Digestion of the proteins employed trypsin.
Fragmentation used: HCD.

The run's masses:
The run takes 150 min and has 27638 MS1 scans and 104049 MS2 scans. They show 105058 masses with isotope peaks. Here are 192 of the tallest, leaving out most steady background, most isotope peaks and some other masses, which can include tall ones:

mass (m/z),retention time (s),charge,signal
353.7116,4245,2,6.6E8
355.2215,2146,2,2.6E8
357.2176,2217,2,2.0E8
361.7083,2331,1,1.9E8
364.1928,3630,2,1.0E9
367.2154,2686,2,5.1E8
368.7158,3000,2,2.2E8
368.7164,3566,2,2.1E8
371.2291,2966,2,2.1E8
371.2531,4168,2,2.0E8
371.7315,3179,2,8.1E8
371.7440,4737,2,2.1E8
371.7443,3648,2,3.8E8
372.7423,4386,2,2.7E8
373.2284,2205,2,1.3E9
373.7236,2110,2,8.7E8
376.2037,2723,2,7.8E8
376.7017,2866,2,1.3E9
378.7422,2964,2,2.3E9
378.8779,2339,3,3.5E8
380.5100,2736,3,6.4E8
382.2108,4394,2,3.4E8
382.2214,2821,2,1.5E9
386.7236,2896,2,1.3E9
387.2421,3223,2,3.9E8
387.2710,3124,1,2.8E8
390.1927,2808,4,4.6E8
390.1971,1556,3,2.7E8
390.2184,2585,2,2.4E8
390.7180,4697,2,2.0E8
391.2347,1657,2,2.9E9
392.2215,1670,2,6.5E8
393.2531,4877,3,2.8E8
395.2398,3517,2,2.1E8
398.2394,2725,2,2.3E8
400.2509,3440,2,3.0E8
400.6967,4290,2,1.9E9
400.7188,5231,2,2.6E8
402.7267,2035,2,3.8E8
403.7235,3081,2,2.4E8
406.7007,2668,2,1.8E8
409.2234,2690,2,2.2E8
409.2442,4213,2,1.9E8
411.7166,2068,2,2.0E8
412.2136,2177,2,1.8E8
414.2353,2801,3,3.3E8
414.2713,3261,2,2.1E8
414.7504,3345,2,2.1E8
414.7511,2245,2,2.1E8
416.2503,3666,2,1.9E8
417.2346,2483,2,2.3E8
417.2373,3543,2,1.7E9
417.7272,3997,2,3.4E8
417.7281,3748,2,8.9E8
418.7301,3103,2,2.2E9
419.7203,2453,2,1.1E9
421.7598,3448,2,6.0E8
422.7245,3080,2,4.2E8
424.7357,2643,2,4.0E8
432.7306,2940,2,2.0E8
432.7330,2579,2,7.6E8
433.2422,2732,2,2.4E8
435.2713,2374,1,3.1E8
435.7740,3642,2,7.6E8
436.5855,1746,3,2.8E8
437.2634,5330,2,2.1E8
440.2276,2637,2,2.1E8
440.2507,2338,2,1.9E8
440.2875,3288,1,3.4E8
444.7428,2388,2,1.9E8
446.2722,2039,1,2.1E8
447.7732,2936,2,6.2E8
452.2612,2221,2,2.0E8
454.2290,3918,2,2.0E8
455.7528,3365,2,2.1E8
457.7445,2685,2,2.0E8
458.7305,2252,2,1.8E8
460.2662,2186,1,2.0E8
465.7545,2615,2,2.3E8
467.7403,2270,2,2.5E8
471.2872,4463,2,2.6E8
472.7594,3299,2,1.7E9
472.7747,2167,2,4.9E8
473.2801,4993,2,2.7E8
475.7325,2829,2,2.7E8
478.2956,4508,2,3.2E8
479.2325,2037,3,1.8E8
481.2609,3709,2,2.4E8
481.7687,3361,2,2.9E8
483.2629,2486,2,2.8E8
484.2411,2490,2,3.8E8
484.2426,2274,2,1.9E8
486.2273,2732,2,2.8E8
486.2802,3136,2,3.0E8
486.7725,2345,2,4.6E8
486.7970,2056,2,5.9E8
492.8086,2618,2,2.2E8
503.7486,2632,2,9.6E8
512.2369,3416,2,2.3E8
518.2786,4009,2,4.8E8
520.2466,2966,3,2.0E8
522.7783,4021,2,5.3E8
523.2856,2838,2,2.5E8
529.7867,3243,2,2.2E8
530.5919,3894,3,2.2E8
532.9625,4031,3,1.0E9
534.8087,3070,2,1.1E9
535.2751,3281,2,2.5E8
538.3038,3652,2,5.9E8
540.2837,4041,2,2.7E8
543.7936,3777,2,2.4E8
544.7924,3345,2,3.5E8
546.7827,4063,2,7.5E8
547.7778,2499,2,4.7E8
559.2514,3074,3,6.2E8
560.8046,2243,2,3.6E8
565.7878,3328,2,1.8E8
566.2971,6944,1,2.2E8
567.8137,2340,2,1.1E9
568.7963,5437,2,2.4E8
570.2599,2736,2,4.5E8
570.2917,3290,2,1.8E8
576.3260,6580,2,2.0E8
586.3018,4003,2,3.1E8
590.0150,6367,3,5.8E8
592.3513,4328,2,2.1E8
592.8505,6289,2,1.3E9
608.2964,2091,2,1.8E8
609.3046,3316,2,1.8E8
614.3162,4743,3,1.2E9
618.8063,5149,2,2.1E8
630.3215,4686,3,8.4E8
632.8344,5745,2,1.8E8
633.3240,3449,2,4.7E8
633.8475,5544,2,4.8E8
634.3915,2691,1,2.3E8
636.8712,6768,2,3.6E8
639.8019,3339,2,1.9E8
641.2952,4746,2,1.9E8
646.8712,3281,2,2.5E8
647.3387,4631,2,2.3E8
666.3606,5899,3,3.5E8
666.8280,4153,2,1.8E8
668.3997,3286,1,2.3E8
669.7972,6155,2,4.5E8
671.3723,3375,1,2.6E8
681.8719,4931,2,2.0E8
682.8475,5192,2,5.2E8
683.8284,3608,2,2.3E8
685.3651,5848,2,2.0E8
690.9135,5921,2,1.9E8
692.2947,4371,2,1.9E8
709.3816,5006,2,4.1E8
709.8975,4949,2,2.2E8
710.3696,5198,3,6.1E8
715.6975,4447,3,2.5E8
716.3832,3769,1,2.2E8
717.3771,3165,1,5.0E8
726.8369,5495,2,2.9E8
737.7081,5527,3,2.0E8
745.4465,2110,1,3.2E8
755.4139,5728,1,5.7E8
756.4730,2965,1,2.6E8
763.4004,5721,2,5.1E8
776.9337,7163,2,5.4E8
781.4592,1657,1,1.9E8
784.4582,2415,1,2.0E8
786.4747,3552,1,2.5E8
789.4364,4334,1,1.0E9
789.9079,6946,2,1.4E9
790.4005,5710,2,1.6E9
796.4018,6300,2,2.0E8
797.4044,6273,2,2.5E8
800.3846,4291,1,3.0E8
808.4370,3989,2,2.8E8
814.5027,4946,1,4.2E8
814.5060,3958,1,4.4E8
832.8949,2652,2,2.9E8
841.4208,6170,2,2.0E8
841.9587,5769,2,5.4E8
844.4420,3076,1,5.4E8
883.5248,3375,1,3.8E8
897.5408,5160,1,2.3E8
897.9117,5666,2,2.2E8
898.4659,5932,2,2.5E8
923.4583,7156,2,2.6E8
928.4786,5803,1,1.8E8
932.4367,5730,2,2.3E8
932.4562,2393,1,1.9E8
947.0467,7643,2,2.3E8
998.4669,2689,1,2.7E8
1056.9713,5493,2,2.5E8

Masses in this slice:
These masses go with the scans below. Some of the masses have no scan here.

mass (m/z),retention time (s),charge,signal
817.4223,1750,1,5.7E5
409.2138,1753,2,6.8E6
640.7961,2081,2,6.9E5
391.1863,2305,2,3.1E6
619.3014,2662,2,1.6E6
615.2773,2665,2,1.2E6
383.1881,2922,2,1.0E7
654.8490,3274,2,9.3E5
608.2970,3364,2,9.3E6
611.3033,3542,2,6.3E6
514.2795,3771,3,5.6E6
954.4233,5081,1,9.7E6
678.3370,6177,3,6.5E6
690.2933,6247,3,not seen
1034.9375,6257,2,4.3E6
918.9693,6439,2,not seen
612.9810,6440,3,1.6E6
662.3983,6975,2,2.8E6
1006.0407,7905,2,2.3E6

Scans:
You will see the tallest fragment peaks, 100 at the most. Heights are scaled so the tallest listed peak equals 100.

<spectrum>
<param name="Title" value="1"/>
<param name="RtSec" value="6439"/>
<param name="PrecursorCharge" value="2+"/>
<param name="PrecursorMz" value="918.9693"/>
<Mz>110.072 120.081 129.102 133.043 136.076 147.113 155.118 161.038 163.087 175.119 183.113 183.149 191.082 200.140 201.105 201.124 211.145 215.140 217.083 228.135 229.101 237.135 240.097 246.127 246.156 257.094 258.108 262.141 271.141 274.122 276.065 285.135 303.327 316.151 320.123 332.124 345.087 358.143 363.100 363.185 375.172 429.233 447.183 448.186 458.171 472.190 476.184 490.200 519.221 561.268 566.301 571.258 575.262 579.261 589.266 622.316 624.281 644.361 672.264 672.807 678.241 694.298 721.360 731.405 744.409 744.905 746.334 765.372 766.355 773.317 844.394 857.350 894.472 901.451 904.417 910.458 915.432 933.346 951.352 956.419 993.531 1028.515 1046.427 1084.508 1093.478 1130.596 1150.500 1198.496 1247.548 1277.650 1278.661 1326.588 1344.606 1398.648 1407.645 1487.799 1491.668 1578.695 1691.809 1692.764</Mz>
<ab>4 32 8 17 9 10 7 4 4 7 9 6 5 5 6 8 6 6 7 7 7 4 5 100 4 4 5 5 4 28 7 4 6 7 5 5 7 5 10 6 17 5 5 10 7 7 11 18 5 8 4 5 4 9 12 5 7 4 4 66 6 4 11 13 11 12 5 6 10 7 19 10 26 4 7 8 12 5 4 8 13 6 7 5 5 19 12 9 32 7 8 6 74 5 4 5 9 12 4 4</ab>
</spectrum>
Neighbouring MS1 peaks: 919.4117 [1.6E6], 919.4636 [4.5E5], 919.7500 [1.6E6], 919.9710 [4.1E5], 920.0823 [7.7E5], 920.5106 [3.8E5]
Putative peptide: DSFPIFHVYPTSSLAR
Confidence: 0.99
Peak labels: 175.119 y1, 246.156 y2, 731.405 y7, 894.472 y8, 993.531 y9, 1130.596 y10, 1277.650 y11, 1487.799 y13, 744.409 y13(2+), 447.183 b4, 844.394 b7, 332.124 b3-H2O, 910.458 precursor-NH3(2+), 110.072 immonium H, 120.081 immonium F, 136.076 immonium Y, 744.905 y13(2+) 13C, 1278.661 y11 13C
Likely interfering peptide: C[Carbamidomethyl]LTDVC[Carbamidomethyl]DSIISFPPGHVYDSETDK, charge 3, m/z 919.08; its peaks: 147.113 y1, 262.141 y2, 274.122 b2, 363.185 y3, 375.172 b3, 579.261 y5, 589.266 b5, 857.350 y7, 951.352 b8, 956.419 y8, 1093.478 y9, 1150.500 y10, 1247.548 y11, 1344.606 y12, 1491.668 y13, 1578.695 y14

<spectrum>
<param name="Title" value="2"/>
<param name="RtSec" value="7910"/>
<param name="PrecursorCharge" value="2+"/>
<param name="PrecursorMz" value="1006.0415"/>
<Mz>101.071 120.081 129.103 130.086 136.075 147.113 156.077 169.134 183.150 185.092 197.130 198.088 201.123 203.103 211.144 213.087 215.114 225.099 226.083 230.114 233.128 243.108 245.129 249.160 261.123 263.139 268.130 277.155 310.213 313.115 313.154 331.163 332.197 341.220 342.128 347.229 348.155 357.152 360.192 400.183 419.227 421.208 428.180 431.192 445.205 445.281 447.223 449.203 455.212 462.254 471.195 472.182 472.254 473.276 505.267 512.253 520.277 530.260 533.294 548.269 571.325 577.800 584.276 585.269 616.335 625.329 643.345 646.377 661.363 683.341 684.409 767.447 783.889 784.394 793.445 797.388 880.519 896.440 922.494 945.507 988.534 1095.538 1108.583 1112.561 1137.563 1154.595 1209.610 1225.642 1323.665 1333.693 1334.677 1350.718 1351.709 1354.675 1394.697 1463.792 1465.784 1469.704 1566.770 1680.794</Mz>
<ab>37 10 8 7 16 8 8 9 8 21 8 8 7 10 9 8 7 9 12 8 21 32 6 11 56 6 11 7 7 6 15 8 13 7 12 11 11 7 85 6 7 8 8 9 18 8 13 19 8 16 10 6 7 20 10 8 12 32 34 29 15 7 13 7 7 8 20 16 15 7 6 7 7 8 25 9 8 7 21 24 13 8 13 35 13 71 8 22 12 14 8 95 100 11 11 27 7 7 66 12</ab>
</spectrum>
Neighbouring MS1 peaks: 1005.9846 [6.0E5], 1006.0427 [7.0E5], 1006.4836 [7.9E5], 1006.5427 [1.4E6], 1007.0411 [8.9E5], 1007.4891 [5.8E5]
Putative peptide: TSPYVLPVPFLNVLNGGSH
Confidence: 0.99
Peak labels: 156.077 y1, 243.108 y2, 357.152 y4, 471.195 y5, 584.276 y6, 683.341 y7, 797.388 y8, 1154.595 y11, 577.800 y11(2+), 1350.718 y13, 1463.792 y14, 449.203 b4, 548.269 b5, 661.363 b6, 225.099 y2-H2O, 447.223 y9-NH3(2+), 520.277 y10-H2O(2+), 1137.563 y11-NH3, 1333.693 y13-NH3, 268.130 b3-H2O, 431.192 b4-H2O, 530.260 b5-H2O, 643.345 b6-H2O, 421.208 a4, 310.213 internal VLP, 348.155 internal SPY, 360.192 internal PYV, 472.254 internal PFLN, 473.276 internal PYVL, 571.325 internal PFLNV, 684.409 internal PFLNVL, 120.081 immonium F, 136.075 immonium Y

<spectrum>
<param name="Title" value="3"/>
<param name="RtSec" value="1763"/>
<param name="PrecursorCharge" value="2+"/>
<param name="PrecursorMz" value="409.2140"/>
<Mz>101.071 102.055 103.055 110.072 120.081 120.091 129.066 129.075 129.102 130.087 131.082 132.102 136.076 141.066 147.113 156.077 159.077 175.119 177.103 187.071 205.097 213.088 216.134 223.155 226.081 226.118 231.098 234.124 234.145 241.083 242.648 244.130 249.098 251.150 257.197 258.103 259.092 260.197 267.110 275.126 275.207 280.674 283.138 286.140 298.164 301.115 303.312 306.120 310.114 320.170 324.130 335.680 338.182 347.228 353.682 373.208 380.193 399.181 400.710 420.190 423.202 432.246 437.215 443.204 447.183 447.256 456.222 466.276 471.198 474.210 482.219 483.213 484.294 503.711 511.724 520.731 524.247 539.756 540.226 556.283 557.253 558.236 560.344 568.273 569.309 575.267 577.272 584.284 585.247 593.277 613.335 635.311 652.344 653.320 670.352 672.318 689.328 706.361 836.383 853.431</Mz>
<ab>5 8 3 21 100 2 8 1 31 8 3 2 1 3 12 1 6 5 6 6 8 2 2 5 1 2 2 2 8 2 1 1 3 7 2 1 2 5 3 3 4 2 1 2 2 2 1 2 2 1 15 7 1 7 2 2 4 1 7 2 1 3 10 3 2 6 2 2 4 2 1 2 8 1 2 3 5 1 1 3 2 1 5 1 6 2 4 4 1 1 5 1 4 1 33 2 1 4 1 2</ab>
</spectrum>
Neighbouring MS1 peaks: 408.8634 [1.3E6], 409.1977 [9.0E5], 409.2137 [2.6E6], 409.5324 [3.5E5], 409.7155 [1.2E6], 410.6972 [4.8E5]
Putative peptide: FGEHLSK
Confidence: 0.99
Peak labels: 147.113 y1, 234.145 y2, 347.228 y3, 242.648 y4(2+), 613.335 y5, 670.352 y6, 335.680 y6(2+), 205.097 b2, 471.198 b4, 584.284 b5, 129.102 y1-H2O, 130.087 y1-NH3, 216.134 y2-H2O, 466.276 y4-H2O, 298.164 y5-H2O(2+), 652.344 y6-H2O, 653.320 y6-NH3, 177.103 a2, 443.204 a4, 159.077 internal GE-CO, 187.071 internal GE, 223.155 internal HL-CO, 249.098 internal EH-H2O, 251.150 internal HL, 267.110 internal EH, 306.120 internal GEH-H2O, 320.170 internal HLS-H2O, 324.130 internal GEH, 338.182 internal HLS, 380.193 internal EHL, 437.215 internal GEHL, 102.055 immonium E, 110.072 immonium H, 120.081 immonium F

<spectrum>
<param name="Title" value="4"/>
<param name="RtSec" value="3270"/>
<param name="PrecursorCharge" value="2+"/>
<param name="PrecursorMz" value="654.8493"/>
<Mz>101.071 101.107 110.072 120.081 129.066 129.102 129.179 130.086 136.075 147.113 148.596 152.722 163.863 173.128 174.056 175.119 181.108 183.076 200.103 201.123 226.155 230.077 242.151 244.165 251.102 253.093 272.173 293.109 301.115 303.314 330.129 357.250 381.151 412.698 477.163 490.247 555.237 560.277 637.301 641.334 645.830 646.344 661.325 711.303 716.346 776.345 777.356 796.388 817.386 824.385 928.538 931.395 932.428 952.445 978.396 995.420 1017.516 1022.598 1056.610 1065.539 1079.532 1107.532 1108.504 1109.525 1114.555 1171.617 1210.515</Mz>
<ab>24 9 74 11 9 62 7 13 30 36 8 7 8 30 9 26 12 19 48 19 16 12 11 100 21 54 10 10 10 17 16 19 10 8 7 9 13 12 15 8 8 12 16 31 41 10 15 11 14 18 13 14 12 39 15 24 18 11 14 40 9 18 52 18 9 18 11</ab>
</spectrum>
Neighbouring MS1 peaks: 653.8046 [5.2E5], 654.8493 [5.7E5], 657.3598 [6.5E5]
Putative peptide: HDQTTGALQLPK
Confidence: 0.99
Peak labels: 147.113 y1, 244.165 y2, 357.250 y3, 928.538 y9, 1056.610 y10, 1171.617 y11, 253.093 b2, 381.151 b3, 711.303 b7, 824.385 b8, 412.698 b8(2+), 952.445 b9, 1065.539 b10, 129.102 y1-H2O, 130.086 y1-NH3, 226.155 y2-H2O, 796.388 a8, 646.344 precursor-NH3(2+), 242.151 internal GAL, 101.071 immonium Q, 101.107 immonium K, 110.072 immonium H

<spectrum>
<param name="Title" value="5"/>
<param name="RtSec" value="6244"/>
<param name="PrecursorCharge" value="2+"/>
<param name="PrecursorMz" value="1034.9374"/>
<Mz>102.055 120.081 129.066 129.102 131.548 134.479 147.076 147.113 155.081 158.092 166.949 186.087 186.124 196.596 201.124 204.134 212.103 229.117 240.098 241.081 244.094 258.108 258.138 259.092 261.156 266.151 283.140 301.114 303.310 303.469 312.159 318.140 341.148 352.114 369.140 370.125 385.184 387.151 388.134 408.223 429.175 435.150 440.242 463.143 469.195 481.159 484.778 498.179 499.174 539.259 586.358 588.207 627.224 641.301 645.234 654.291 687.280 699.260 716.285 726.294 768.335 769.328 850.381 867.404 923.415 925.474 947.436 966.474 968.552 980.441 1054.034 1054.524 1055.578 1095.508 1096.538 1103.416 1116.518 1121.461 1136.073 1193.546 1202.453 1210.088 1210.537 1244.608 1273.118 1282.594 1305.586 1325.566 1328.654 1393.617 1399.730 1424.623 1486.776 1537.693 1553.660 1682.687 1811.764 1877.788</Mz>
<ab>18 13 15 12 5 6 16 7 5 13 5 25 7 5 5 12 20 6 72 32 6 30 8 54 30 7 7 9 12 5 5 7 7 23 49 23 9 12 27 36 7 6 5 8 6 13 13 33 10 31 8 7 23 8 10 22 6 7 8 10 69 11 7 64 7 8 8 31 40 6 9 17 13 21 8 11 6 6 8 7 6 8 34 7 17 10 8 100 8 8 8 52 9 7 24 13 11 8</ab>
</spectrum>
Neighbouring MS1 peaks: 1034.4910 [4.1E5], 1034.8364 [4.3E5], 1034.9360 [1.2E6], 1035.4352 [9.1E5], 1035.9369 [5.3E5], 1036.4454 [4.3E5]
Putative peptide: EQEEEVDDEVVNDMFGGK
Confidence: 0.99
Peak labels: 147.113 y1, 204.134 y2, 261.156 y3, 408.223 y4, 539.259 y5, 654.291 y6, 768.335 y7, 867.404 y8, 966.474 y9, 1095.508 y10, 1210.537 y11, 1325.566 y12, 1424.623 y13, 1553.660 y14, 1811.764 y16, 258.108 b2, 387.151 b3, 645.234 b5, 1202.453 b10, 129.102 y1-H2O, 186.124 y2-H2O, 850.381 y8-NH3, 240.098 b2-H2O, 241.081 b2-NH3, 369.140 b3-H2O, 370.125 b3-NH3, 498.179 b4-H2O, 499.174 b4-NH3, 627.224 b5-H2O, 726.294 b6-H2O, 102.055 a1, 201.124 internal EV-CO, 229.117 internal EV, 259.092 internal EE, 388.134 internal EEE, 120.081 immonium F

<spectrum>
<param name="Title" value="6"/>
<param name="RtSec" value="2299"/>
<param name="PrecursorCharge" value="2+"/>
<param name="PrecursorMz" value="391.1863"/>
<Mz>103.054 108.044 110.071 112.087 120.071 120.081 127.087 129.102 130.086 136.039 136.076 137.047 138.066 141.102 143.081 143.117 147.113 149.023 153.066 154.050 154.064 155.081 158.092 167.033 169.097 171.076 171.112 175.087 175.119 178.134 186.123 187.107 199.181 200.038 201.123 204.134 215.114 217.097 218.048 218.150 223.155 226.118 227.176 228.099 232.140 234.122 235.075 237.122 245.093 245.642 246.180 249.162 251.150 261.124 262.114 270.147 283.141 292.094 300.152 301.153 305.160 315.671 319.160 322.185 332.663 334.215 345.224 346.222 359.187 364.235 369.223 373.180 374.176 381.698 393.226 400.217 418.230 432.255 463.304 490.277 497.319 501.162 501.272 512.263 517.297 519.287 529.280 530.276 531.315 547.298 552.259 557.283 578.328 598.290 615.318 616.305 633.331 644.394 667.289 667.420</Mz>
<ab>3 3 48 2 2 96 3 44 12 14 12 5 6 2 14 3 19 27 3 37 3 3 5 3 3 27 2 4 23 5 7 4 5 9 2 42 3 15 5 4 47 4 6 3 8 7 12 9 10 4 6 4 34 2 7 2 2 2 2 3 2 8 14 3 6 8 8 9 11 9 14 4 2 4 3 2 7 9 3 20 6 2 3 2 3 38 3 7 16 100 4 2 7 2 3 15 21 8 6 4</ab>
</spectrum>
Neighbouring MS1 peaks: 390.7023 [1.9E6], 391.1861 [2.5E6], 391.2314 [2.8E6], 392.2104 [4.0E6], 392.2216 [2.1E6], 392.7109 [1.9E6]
Putative peptide: SM[Oxidation]GPAFR
Confidence: 0.98
Peak labels: 175.119 y1, 322.185 y2, 393.226 y3, 490.277 y4, 245.642 y4(2+), 547.298 y5, 235.075 b2, 292.094 b3, 158.092 y1-NH3, 305.160 y2-NH3, 530.276 y5-NH3, 171.076 b2-CH4SO, 228.099 b3-CH4SO, 359.187 precursor-CH4SO(2+), 226.118 internal GPA, 112.087 immonium R-NH3, 120.081 immonium F

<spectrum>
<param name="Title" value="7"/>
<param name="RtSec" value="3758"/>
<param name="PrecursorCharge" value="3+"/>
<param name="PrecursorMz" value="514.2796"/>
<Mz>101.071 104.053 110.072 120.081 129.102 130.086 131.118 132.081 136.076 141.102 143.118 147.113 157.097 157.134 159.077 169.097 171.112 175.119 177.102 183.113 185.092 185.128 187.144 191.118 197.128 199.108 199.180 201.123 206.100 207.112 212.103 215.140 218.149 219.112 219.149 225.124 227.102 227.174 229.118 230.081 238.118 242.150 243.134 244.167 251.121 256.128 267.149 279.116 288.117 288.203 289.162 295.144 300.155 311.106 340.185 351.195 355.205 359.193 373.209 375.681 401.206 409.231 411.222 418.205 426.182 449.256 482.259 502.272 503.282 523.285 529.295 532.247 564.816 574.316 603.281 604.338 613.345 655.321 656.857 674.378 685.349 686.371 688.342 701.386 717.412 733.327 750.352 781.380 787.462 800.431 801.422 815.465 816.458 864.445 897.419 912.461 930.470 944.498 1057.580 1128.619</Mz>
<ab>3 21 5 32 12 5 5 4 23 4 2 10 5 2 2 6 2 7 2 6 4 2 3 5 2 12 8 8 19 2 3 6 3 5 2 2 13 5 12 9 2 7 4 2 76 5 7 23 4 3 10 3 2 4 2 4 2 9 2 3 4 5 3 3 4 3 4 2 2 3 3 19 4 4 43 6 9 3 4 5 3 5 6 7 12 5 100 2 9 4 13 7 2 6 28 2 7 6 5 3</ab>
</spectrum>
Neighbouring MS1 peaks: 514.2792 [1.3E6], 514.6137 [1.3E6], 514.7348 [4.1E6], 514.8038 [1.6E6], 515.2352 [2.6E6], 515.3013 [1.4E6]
Putative peptide: LDSPALELQSKPDK
Confidence: 0.90
Peak labels: 147.113 y1, 359.193 y3, 574.316 y5, 815.465 y7, 944.498 y8, 1057.580 y9, 529.295 y9(2+), 1128.619 y10, 564.816 y10(2+), 613.345 y11(2+), 409.231 y11(3+), 656.857 y12(2+), 229.118 b2, 129.102 y1-H2O, 130.086 y1-NH3, 685.349 y6-NH3, 604.338 y11-H2O(2+), 201.123 a2, 101.071 immonium Q

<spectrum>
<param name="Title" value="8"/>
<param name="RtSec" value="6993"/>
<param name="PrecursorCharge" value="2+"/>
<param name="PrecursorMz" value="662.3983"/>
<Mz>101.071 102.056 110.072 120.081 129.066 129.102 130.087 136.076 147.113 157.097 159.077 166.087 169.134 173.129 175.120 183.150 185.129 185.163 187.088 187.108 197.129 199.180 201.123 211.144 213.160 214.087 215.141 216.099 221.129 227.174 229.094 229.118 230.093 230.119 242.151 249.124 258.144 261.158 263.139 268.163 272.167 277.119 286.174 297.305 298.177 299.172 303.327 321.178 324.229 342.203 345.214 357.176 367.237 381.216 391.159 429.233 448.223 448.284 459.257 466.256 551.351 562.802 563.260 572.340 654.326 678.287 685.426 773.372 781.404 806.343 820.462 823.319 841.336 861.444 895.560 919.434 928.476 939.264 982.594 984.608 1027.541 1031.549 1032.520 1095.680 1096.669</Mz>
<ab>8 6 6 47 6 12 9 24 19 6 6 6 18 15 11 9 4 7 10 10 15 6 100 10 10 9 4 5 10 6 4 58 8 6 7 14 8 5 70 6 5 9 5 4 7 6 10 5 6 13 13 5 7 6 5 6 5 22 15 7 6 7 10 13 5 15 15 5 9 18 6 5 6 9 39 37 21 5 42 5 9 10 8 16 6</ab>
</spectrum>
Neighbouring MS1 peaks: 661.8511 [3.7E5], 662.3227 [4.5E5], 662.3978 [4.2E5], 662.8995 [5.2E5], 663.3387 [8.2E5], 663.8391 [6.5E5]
Putative peptide: DIISPLLLNPTK
Confidence: 0.99
Peak labels: 147.113 y1, 345.214 y3, 459.257 y4, 572.340 y5, 685.426 y6, 895.560 y8, 448.284 y8(2+), 982.594 y9, 1095.680 y10, 229.118 b2, 342.203 b3, 429.233 b4, 129.102 y1-H2O, 130.087 y1-NH3, 201.123 a2, 298.177 internal ISP, 324.229 internal PLL
Likely interfering peptide: TFDQYANLILQDC[Carbamidomethyl]VER, charge 3, m/z 662.32; its peaks: 175.120 y1, 249.124 b2, 563.260 y4, 678.287 y5, 806.343 y6, 919.434 y7, 1032.520 y8

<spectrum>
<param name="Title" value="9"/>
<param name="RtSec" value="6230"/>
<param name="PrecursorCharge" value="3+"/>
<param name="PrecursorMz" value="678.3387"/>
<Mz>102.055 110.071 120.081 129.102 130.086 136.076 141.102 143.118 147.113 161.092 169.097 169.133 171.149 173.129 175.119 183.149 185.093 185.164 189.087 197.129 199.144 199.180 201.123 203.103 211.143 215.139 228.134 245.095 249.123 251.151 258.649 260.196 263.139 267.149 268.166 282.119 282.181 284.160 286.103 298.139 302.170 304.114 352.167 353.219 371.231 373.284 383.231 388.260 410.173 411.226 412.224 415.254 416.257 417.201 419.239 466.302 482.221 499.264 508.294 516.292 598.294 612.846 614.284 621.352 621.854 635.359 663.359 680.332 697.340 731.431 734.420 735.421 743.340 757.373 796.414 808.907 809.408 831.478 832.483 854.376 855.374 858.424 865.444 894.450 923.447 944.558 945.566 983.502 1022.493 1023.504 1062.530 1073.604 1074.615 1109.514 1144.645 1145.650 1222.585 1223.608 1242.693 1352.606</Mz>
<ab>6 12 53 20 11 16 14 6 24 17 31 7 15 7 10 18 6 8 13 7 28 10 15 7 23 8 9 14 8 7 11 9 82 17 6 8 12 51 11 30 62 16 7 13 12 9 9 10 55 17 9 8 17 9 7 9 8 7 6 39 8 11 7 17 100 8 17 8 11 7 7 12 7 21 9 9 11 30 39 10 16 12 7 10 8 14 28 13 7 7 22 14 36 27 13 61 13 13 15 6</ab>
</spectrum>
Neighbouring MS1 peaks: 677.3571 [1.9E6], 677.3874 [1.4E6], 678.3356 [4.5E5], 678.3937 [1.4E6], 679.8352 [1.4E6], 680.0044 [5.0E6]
Putative peptide: TSDLLGSHLSETEFPPFR
Confidence: 0.99
Peak labels: 175.119 y1, 419.239 y3, 516.292 y4, 258.649 y4(2+), 663.359 y5, 1022.493 y8, 1109.514 y9, 680.332 y11(2+), 808.907 y14(2+), 865.444 y15(2+), 189.087 b2, 304.114 b3, 417.201 b4, 499.264 y4-NH3, 286.103 b3-H2O, 161.092 a2, 102.055 immonium E, 110.071 immonium H, 120.081 immonium F, 809.408 y14(2+) 13C, 1023.504 y8 13C
Likely interfering peptide: LPAEITEVELLK, charge 2, m/z 677.90; its peaks: 147.113 y1, 211.143 b2, 260.196 y2, 282.181 b3, 411.226 b4, 831.478 y7, 1073.604 y9, 1144.645 y10

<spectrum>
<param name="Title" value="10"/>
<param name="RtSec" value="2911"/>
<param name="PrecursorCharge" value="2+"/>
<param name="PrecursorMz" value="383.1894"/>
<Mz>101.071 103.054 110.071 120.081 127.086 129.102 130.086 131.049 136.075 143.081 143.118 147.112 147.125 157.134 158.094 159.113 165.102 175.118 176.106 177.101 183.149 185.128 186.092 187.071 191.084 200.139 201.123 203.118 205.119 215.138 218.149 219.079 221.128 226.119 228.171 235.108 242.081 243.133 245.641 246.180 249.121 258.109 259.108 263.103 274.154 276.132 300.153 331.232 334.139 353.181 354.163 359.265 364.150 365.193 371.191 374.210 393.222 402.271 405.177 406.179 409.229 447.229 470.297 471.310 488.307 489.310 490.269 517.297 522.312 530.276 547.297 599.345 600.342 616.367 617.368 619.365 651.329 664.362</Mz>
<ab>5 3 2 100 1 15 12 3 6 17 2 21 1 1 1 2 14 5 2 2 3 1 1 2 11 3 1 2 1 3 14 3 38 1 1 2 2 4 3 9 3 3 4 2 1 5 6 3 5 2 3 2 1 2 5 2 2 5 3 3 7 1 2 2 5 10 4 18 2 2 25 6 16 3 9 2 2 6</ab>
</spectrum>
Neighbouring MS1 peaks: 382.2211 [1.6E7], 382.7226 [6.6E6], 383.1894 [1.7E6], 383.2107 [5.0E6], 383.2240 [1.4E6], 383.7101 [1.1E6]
Putative peptide: no peptide assigned

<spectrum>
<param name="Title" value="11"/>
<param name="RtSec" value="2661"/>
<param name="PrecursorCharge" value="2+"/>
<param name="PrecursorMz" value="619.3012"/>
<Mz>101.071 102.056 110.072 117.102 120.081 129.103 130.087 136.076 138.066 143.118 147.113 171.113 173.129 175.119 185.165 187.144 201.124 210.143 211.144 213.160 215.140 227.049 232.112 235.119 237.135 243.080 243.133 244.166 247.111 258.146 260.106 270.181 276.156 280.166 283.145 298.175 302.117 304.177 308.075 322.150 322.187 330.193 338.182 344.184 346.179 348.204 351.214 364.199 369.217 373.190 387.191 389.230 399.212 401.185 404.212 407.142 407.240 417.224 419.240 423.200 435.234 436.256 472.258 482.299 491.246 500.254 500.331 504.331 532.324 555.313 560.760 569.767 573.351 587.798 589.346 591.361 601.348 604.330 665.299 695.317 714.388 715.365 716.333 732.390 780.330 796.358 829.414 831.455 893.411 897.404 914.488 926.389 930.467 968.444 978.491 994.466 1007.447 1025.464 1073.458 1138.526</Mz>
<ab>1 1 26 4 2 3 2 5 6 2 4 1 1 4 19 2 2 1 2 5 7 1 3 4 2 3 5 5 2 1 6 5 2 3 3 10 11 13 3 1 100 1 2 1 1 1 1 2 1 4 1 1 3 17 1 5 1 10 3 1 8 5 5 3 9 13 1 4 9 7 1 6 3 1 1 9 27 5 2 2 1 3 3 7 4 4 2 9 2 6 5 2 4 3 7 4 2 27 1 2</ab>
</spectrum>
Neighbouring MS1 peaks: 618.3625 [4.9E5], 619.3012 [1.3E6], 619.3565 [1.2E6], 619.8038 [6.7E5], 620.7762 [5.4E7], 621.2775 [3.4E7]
Putative peptide: VC[Carbamidomethyl]M[Oxidation]VQISQEK
Confidence: 0.90
Peak labels: 147.113 y1, 276.156 y2, 404.212 y3, 491.246 y4, 604.330 y5, 732.390 y6, 831.455 y7, 978.491 y8, 1138.526 y9, 569.767 y9(2+), 260.106 b2, 407.142 b3, 129.103 y1-H2O, 130.087 y1-NH3, 258.146 y2-H2O, 387.191 y3-NH3, 715.365 y6-NH3, 914.488 y8-CH4SO, 560.760 y9-H2O(2+), 232.112 a2, 101.071 immonium Q, 102.056 immonium E

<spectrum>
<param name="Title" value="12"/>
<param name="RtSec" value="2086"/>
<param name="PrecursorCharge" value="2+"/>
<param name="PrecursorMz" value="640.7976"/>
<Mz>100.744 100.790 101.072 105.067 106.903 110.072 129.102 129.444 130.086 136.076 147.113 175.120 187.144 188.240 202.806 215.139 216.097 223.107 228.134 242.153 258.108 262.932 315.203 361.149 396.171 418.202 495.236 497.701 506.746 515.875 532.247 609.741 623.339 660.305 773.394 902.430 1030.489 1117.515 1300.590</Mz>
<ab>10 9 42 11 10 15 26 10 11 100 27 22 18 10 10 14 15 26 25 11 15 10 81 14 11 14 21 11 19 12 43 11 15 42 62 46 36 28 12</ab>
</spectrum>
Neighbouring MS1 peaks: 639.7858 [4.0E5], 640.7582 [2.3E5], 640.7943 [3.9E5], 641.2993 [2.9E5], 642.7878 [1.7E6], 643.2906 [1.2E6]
Putative peptide: YSQELQNNER
Confidence: 0.99
Peak labels: 175.120 y1, 418.202 y3, 532.247 y4, 660.305 y5, 773.394 y6, 902.430 y7, 1030.489 y8, 1117.515 y9, 506.746 y8-H2O(2+), 361.149 b3-H2O, 223.107 a2, 216.097 internal SQ, 258.108 internal QE, 101.072 immonium Q, 136.076 immonium Y

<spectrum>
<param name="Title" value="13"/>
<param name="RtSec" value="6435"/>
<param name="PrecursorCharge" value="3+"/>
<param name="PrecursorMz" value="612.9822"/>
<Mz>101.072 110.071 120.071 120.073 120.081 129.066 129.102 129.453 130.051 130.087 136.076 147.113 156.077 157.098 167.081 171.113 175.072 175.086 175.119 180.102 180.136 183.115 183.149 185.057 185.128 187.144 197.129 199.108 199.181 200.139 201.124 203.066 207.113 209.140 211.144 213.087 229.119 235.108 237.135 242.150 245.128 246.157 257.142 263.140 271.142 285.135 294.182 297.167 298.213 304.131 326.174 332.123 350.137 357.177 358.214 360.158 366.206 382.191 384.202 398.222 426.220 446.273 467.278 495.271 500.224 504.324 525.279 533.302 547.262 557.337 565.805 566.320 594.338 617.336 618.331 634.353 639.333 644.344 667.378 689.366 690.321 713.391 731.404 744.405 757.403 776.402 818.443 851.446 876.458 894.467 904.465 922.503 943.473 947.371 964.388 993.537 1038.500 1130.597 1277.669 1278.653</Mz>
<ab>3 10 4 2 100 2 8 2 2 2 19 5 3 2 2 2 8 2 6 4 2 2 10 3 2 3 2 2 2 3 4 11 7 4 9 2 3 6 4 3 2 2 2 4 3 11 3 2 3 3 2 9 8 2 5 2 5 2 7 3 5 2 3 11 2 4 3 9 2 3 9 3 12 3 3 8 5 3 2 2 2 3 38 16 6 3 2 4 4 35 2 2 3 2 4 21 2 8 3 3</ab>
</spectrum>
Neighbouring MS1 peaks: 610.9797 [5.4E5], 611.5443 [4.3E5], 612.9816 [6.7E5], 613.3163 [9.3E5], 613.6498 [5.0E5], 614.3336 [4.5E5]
Same neutral mass as scan 1, at another charge and at about the same time. The peaks in common include scan 1's y1, y2, y7, y8, y9, y10, y11 and y13(2+).
Putative peptide: DSFPIFHVYPTSSLAR
Confidence: 0.99
Peak labels: 175.119 y1, 246.157 y2, 446.273 y4, 533.302 y5, 634.353 y6, 731.404 y7, 366.206 y7(2+), 894.467 y8, 993.537 y9, 1130.597 y10, 565.805 y10(2+), 1277.669 y11, 639.333 y11(2+), 744.405 y13(2+), 203.066 b2, 350.137 b3, 943.473 b8, 713.391 y7-H2O, 876.458 y8-H2O, 185.057 b2-H2O, 332.123 b3-H2O, 175.072 a2, 171.113 internal PT-CO, 183.115 internal SL-H2O, 183.149 internal PI-CO, 185.128 internal LA, 199.108 internal PT, 201.124 internal SL, 207.113 internal SF-CO, 209.140 internal HV-CO, 211.144 internal PI, 235.108 internal SF, 237.135 internal HV, 245.128 internal FP, 257.142 internal FH-CO, 263.140 internal VY, 285.135 internal FH, 358.214 internal FPI, 384.202 internal FHV, 398.222 internal IFH, 495.271 internal PIFH, 594.338 internal PIFHV, 757.403 internal PIFHVY, 110.071 immonium H, 120.081 immonium F, 136.076 immonium Y

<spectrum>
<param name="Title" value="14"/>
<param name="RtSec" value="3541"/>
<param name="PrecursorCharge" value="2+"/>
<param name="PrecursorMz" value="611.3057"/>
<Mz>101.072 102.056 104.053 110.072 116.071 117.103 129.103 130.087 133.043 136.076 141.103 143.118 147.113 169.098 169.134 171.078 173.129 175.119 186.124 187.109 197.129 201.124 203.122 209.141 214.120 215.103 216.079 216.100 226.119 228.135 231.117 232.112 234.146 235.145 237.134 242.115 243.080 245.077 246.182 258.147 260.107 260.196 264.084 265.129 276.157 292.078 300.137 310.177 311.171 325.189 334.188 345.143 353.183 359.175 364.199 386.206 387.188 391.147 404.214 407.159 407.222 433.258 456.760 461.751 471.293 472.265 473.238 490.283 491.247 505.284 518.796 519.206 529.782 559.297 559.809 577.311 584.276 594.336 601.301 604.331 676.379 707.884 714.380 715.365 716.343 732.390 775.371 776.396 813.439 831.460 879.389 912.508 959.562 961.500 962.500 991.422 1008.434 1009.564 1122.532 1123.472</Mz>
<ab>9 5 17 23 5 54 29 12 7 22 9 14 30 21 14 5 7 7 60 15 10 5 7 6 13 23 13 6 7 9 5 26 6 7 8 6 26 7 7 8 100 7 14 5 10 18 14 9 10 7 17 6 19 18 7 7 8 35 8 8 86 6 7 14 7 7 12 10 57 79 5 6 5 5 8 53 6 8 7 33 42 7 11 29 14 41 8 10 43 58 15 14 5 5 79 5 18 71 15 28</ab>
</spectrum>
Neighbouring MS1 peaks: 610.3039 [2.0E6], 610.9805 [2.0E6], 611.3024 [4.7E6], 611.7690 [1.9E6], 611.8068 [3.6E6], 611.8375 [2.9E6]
Against scan 11, this peptide measures about 15.99 Da lighter. The peaks in common include scan 11's b2, y1, y2, y3, y4, y5, y6 and y7. Shifted by that mass: scan 11's b3 to 391.147, y8 to 962.500, y9 to 1122.532.
Putative peptide: VC[Carbamidomethyl]MVQISQEK
Confidence: 0.99
Peak labels: 147.113 y1, 276.157 y2, 404.214 y3, 491.247 y4, 604.331 y5, 732.390 y6, 831.460 y7, 962.500 y8, 1122.532 y9, 260.107 b2, 391.147 b3, 129.103 y1-H2O, 130.087 y1-NH3, 258.147 y2-H2O, 386.206 y3-H2O, 387.188 y3-NH3, 473.238 y4-H2O, 714.380 y6-H2O, 715.365 y6-NH3, 232.112 a2, 345.143 internal SQE, 359.175 internal MVQ, 519.206 internal C[Carbamidomethyl]MVQ, 101.072 immonium Q, 102.056 immonium E, 104.053 immonium M, 133.043 immonium C(cam)

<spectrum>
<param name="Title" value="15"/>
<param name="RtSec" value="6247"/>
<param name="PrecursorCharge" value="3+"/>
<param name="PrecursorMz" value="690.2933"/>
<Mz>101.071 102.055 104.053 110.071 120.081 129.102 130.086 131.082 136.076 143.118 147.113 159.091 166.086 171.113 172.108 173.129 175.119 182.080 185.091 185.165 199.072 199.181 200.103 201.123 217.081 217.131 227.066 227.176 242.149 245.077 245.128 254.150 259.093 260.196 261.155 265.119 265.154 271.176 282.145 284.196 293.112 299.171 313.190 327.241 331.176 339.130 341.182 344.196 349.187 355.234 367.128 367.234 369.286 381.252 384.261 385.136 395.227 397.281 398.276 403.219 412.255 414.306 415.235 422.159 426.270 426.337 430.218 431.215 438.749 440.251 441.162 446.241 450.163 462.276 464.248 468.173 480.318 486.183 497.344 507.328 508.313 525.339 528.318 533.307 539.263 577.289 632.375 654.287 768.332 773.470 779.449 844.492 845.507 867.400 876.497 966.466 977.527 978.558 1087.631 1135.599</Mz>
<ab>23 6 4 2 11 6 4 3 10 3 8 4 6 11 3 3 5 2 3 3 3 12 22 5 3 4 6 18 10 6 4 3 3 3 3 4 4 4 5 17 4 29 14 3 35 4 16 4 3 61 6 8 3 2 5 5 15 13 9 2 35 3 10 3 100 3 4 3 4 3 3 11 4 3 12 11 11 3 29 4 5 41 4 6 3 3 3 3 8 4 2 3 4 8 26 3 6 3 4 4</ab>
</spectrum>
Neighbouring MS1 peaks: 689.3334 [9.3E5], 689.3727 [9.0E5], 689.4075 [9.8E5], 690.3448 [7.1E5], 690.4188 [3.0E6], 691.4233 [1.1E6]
Same neutral mass as scan 5, at another charge and at about the same time. The peaks in common include scan 5's y1, y3, y5, y6, y7, y8 and y9.
Putative peptide: EQEEEVDDEVVNDMFGGK
Confidence: 0.90
Peak labels: 147.113 y1, 261.155 y3, 131.082 y3(2+), 539.263 y5, 654.287 y6, 768.332 y7, 867.400 y8, 966.466 y9, 129.102 y1-H2O, 130.086 y1-NH3, 102.055 a1, 101.071 immonium Q, 104.053 immonium M, 120.081 immonium F

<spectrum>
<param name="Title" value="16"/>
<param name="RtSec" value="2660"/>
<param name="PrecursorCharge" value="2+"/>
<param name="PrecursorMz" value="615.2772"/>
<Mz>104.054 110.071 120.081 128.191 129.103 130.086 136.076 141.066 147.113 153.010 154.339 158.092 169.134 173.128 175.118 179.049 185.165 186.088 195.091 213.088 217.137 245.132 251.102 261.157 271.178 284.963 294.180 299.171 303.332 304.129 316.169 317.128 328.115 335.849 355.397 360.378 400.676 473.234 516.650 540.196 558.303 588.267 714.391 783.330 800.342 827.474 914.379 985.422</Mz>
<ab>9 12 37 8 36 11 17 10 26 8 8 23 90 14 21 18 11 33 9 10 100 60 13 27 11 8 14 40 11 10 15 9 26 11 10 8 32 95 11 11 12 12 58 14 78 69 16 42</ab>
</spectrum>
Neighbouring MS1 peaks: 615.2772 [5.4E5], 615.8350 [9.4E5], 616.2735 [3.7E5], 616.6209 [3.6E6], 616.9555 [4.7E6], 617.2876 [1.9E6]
Putative peptide: LMANPDDPDNK
Confidence: 0.99
Peak labels: 147.113 y1, 261.157 y2, 473.234 y4, 588.267 y5, 800.342 y7, 400.676 y7(2+), 914.379 y8, 985.422 y9, 245.132 b2, 316.169 b3, 129.103 y1-H2O, 130.086 y1-NH3, 217.137 a2, 158.092 internal AN-CO, 186.088 internal AN, 213.088 internal PD, 317.128 internal MAN, 328.115 internal PDD, 540.196 internal PDDPD, 104.054 immonium M

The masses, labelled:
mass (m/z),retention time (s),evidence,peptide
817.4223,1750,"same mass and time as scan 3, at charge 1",FGEHLSK
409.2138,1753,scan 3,FGEHLSK
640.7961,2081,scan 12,YSQELQNNER
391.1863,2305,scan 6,SM[Oxidation]GPAFR
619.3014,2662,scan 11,VC[Carbamidomethyl]M[Oxidation]VQISQEK
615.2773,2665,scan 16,LMANPDDPDNK
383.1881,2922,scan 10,unlabelled
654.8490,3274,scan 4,HDQTTGALQLPK
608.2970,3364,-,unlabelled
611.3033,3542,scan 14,VC[Carbamidomethyl]MVQISQEK
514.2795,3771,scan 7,LDSPALELQSKPDK
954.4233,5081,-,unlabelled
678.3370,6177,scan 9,TSDLLGSHLSETEFPPFR
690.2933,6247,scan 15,EQEEEVDDEVVNDMFGGK
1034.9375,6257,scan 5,EQEEEVDDEVVNDMFGGK
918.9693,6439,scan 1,DSFPIFHVYPTSSLAR
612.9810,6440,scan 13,DSFPIFHVYPTSSLAR
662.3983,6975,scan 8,DIISPLLLNPTK
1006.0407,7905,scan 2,TSPYVLPVPFLNVLNGGSH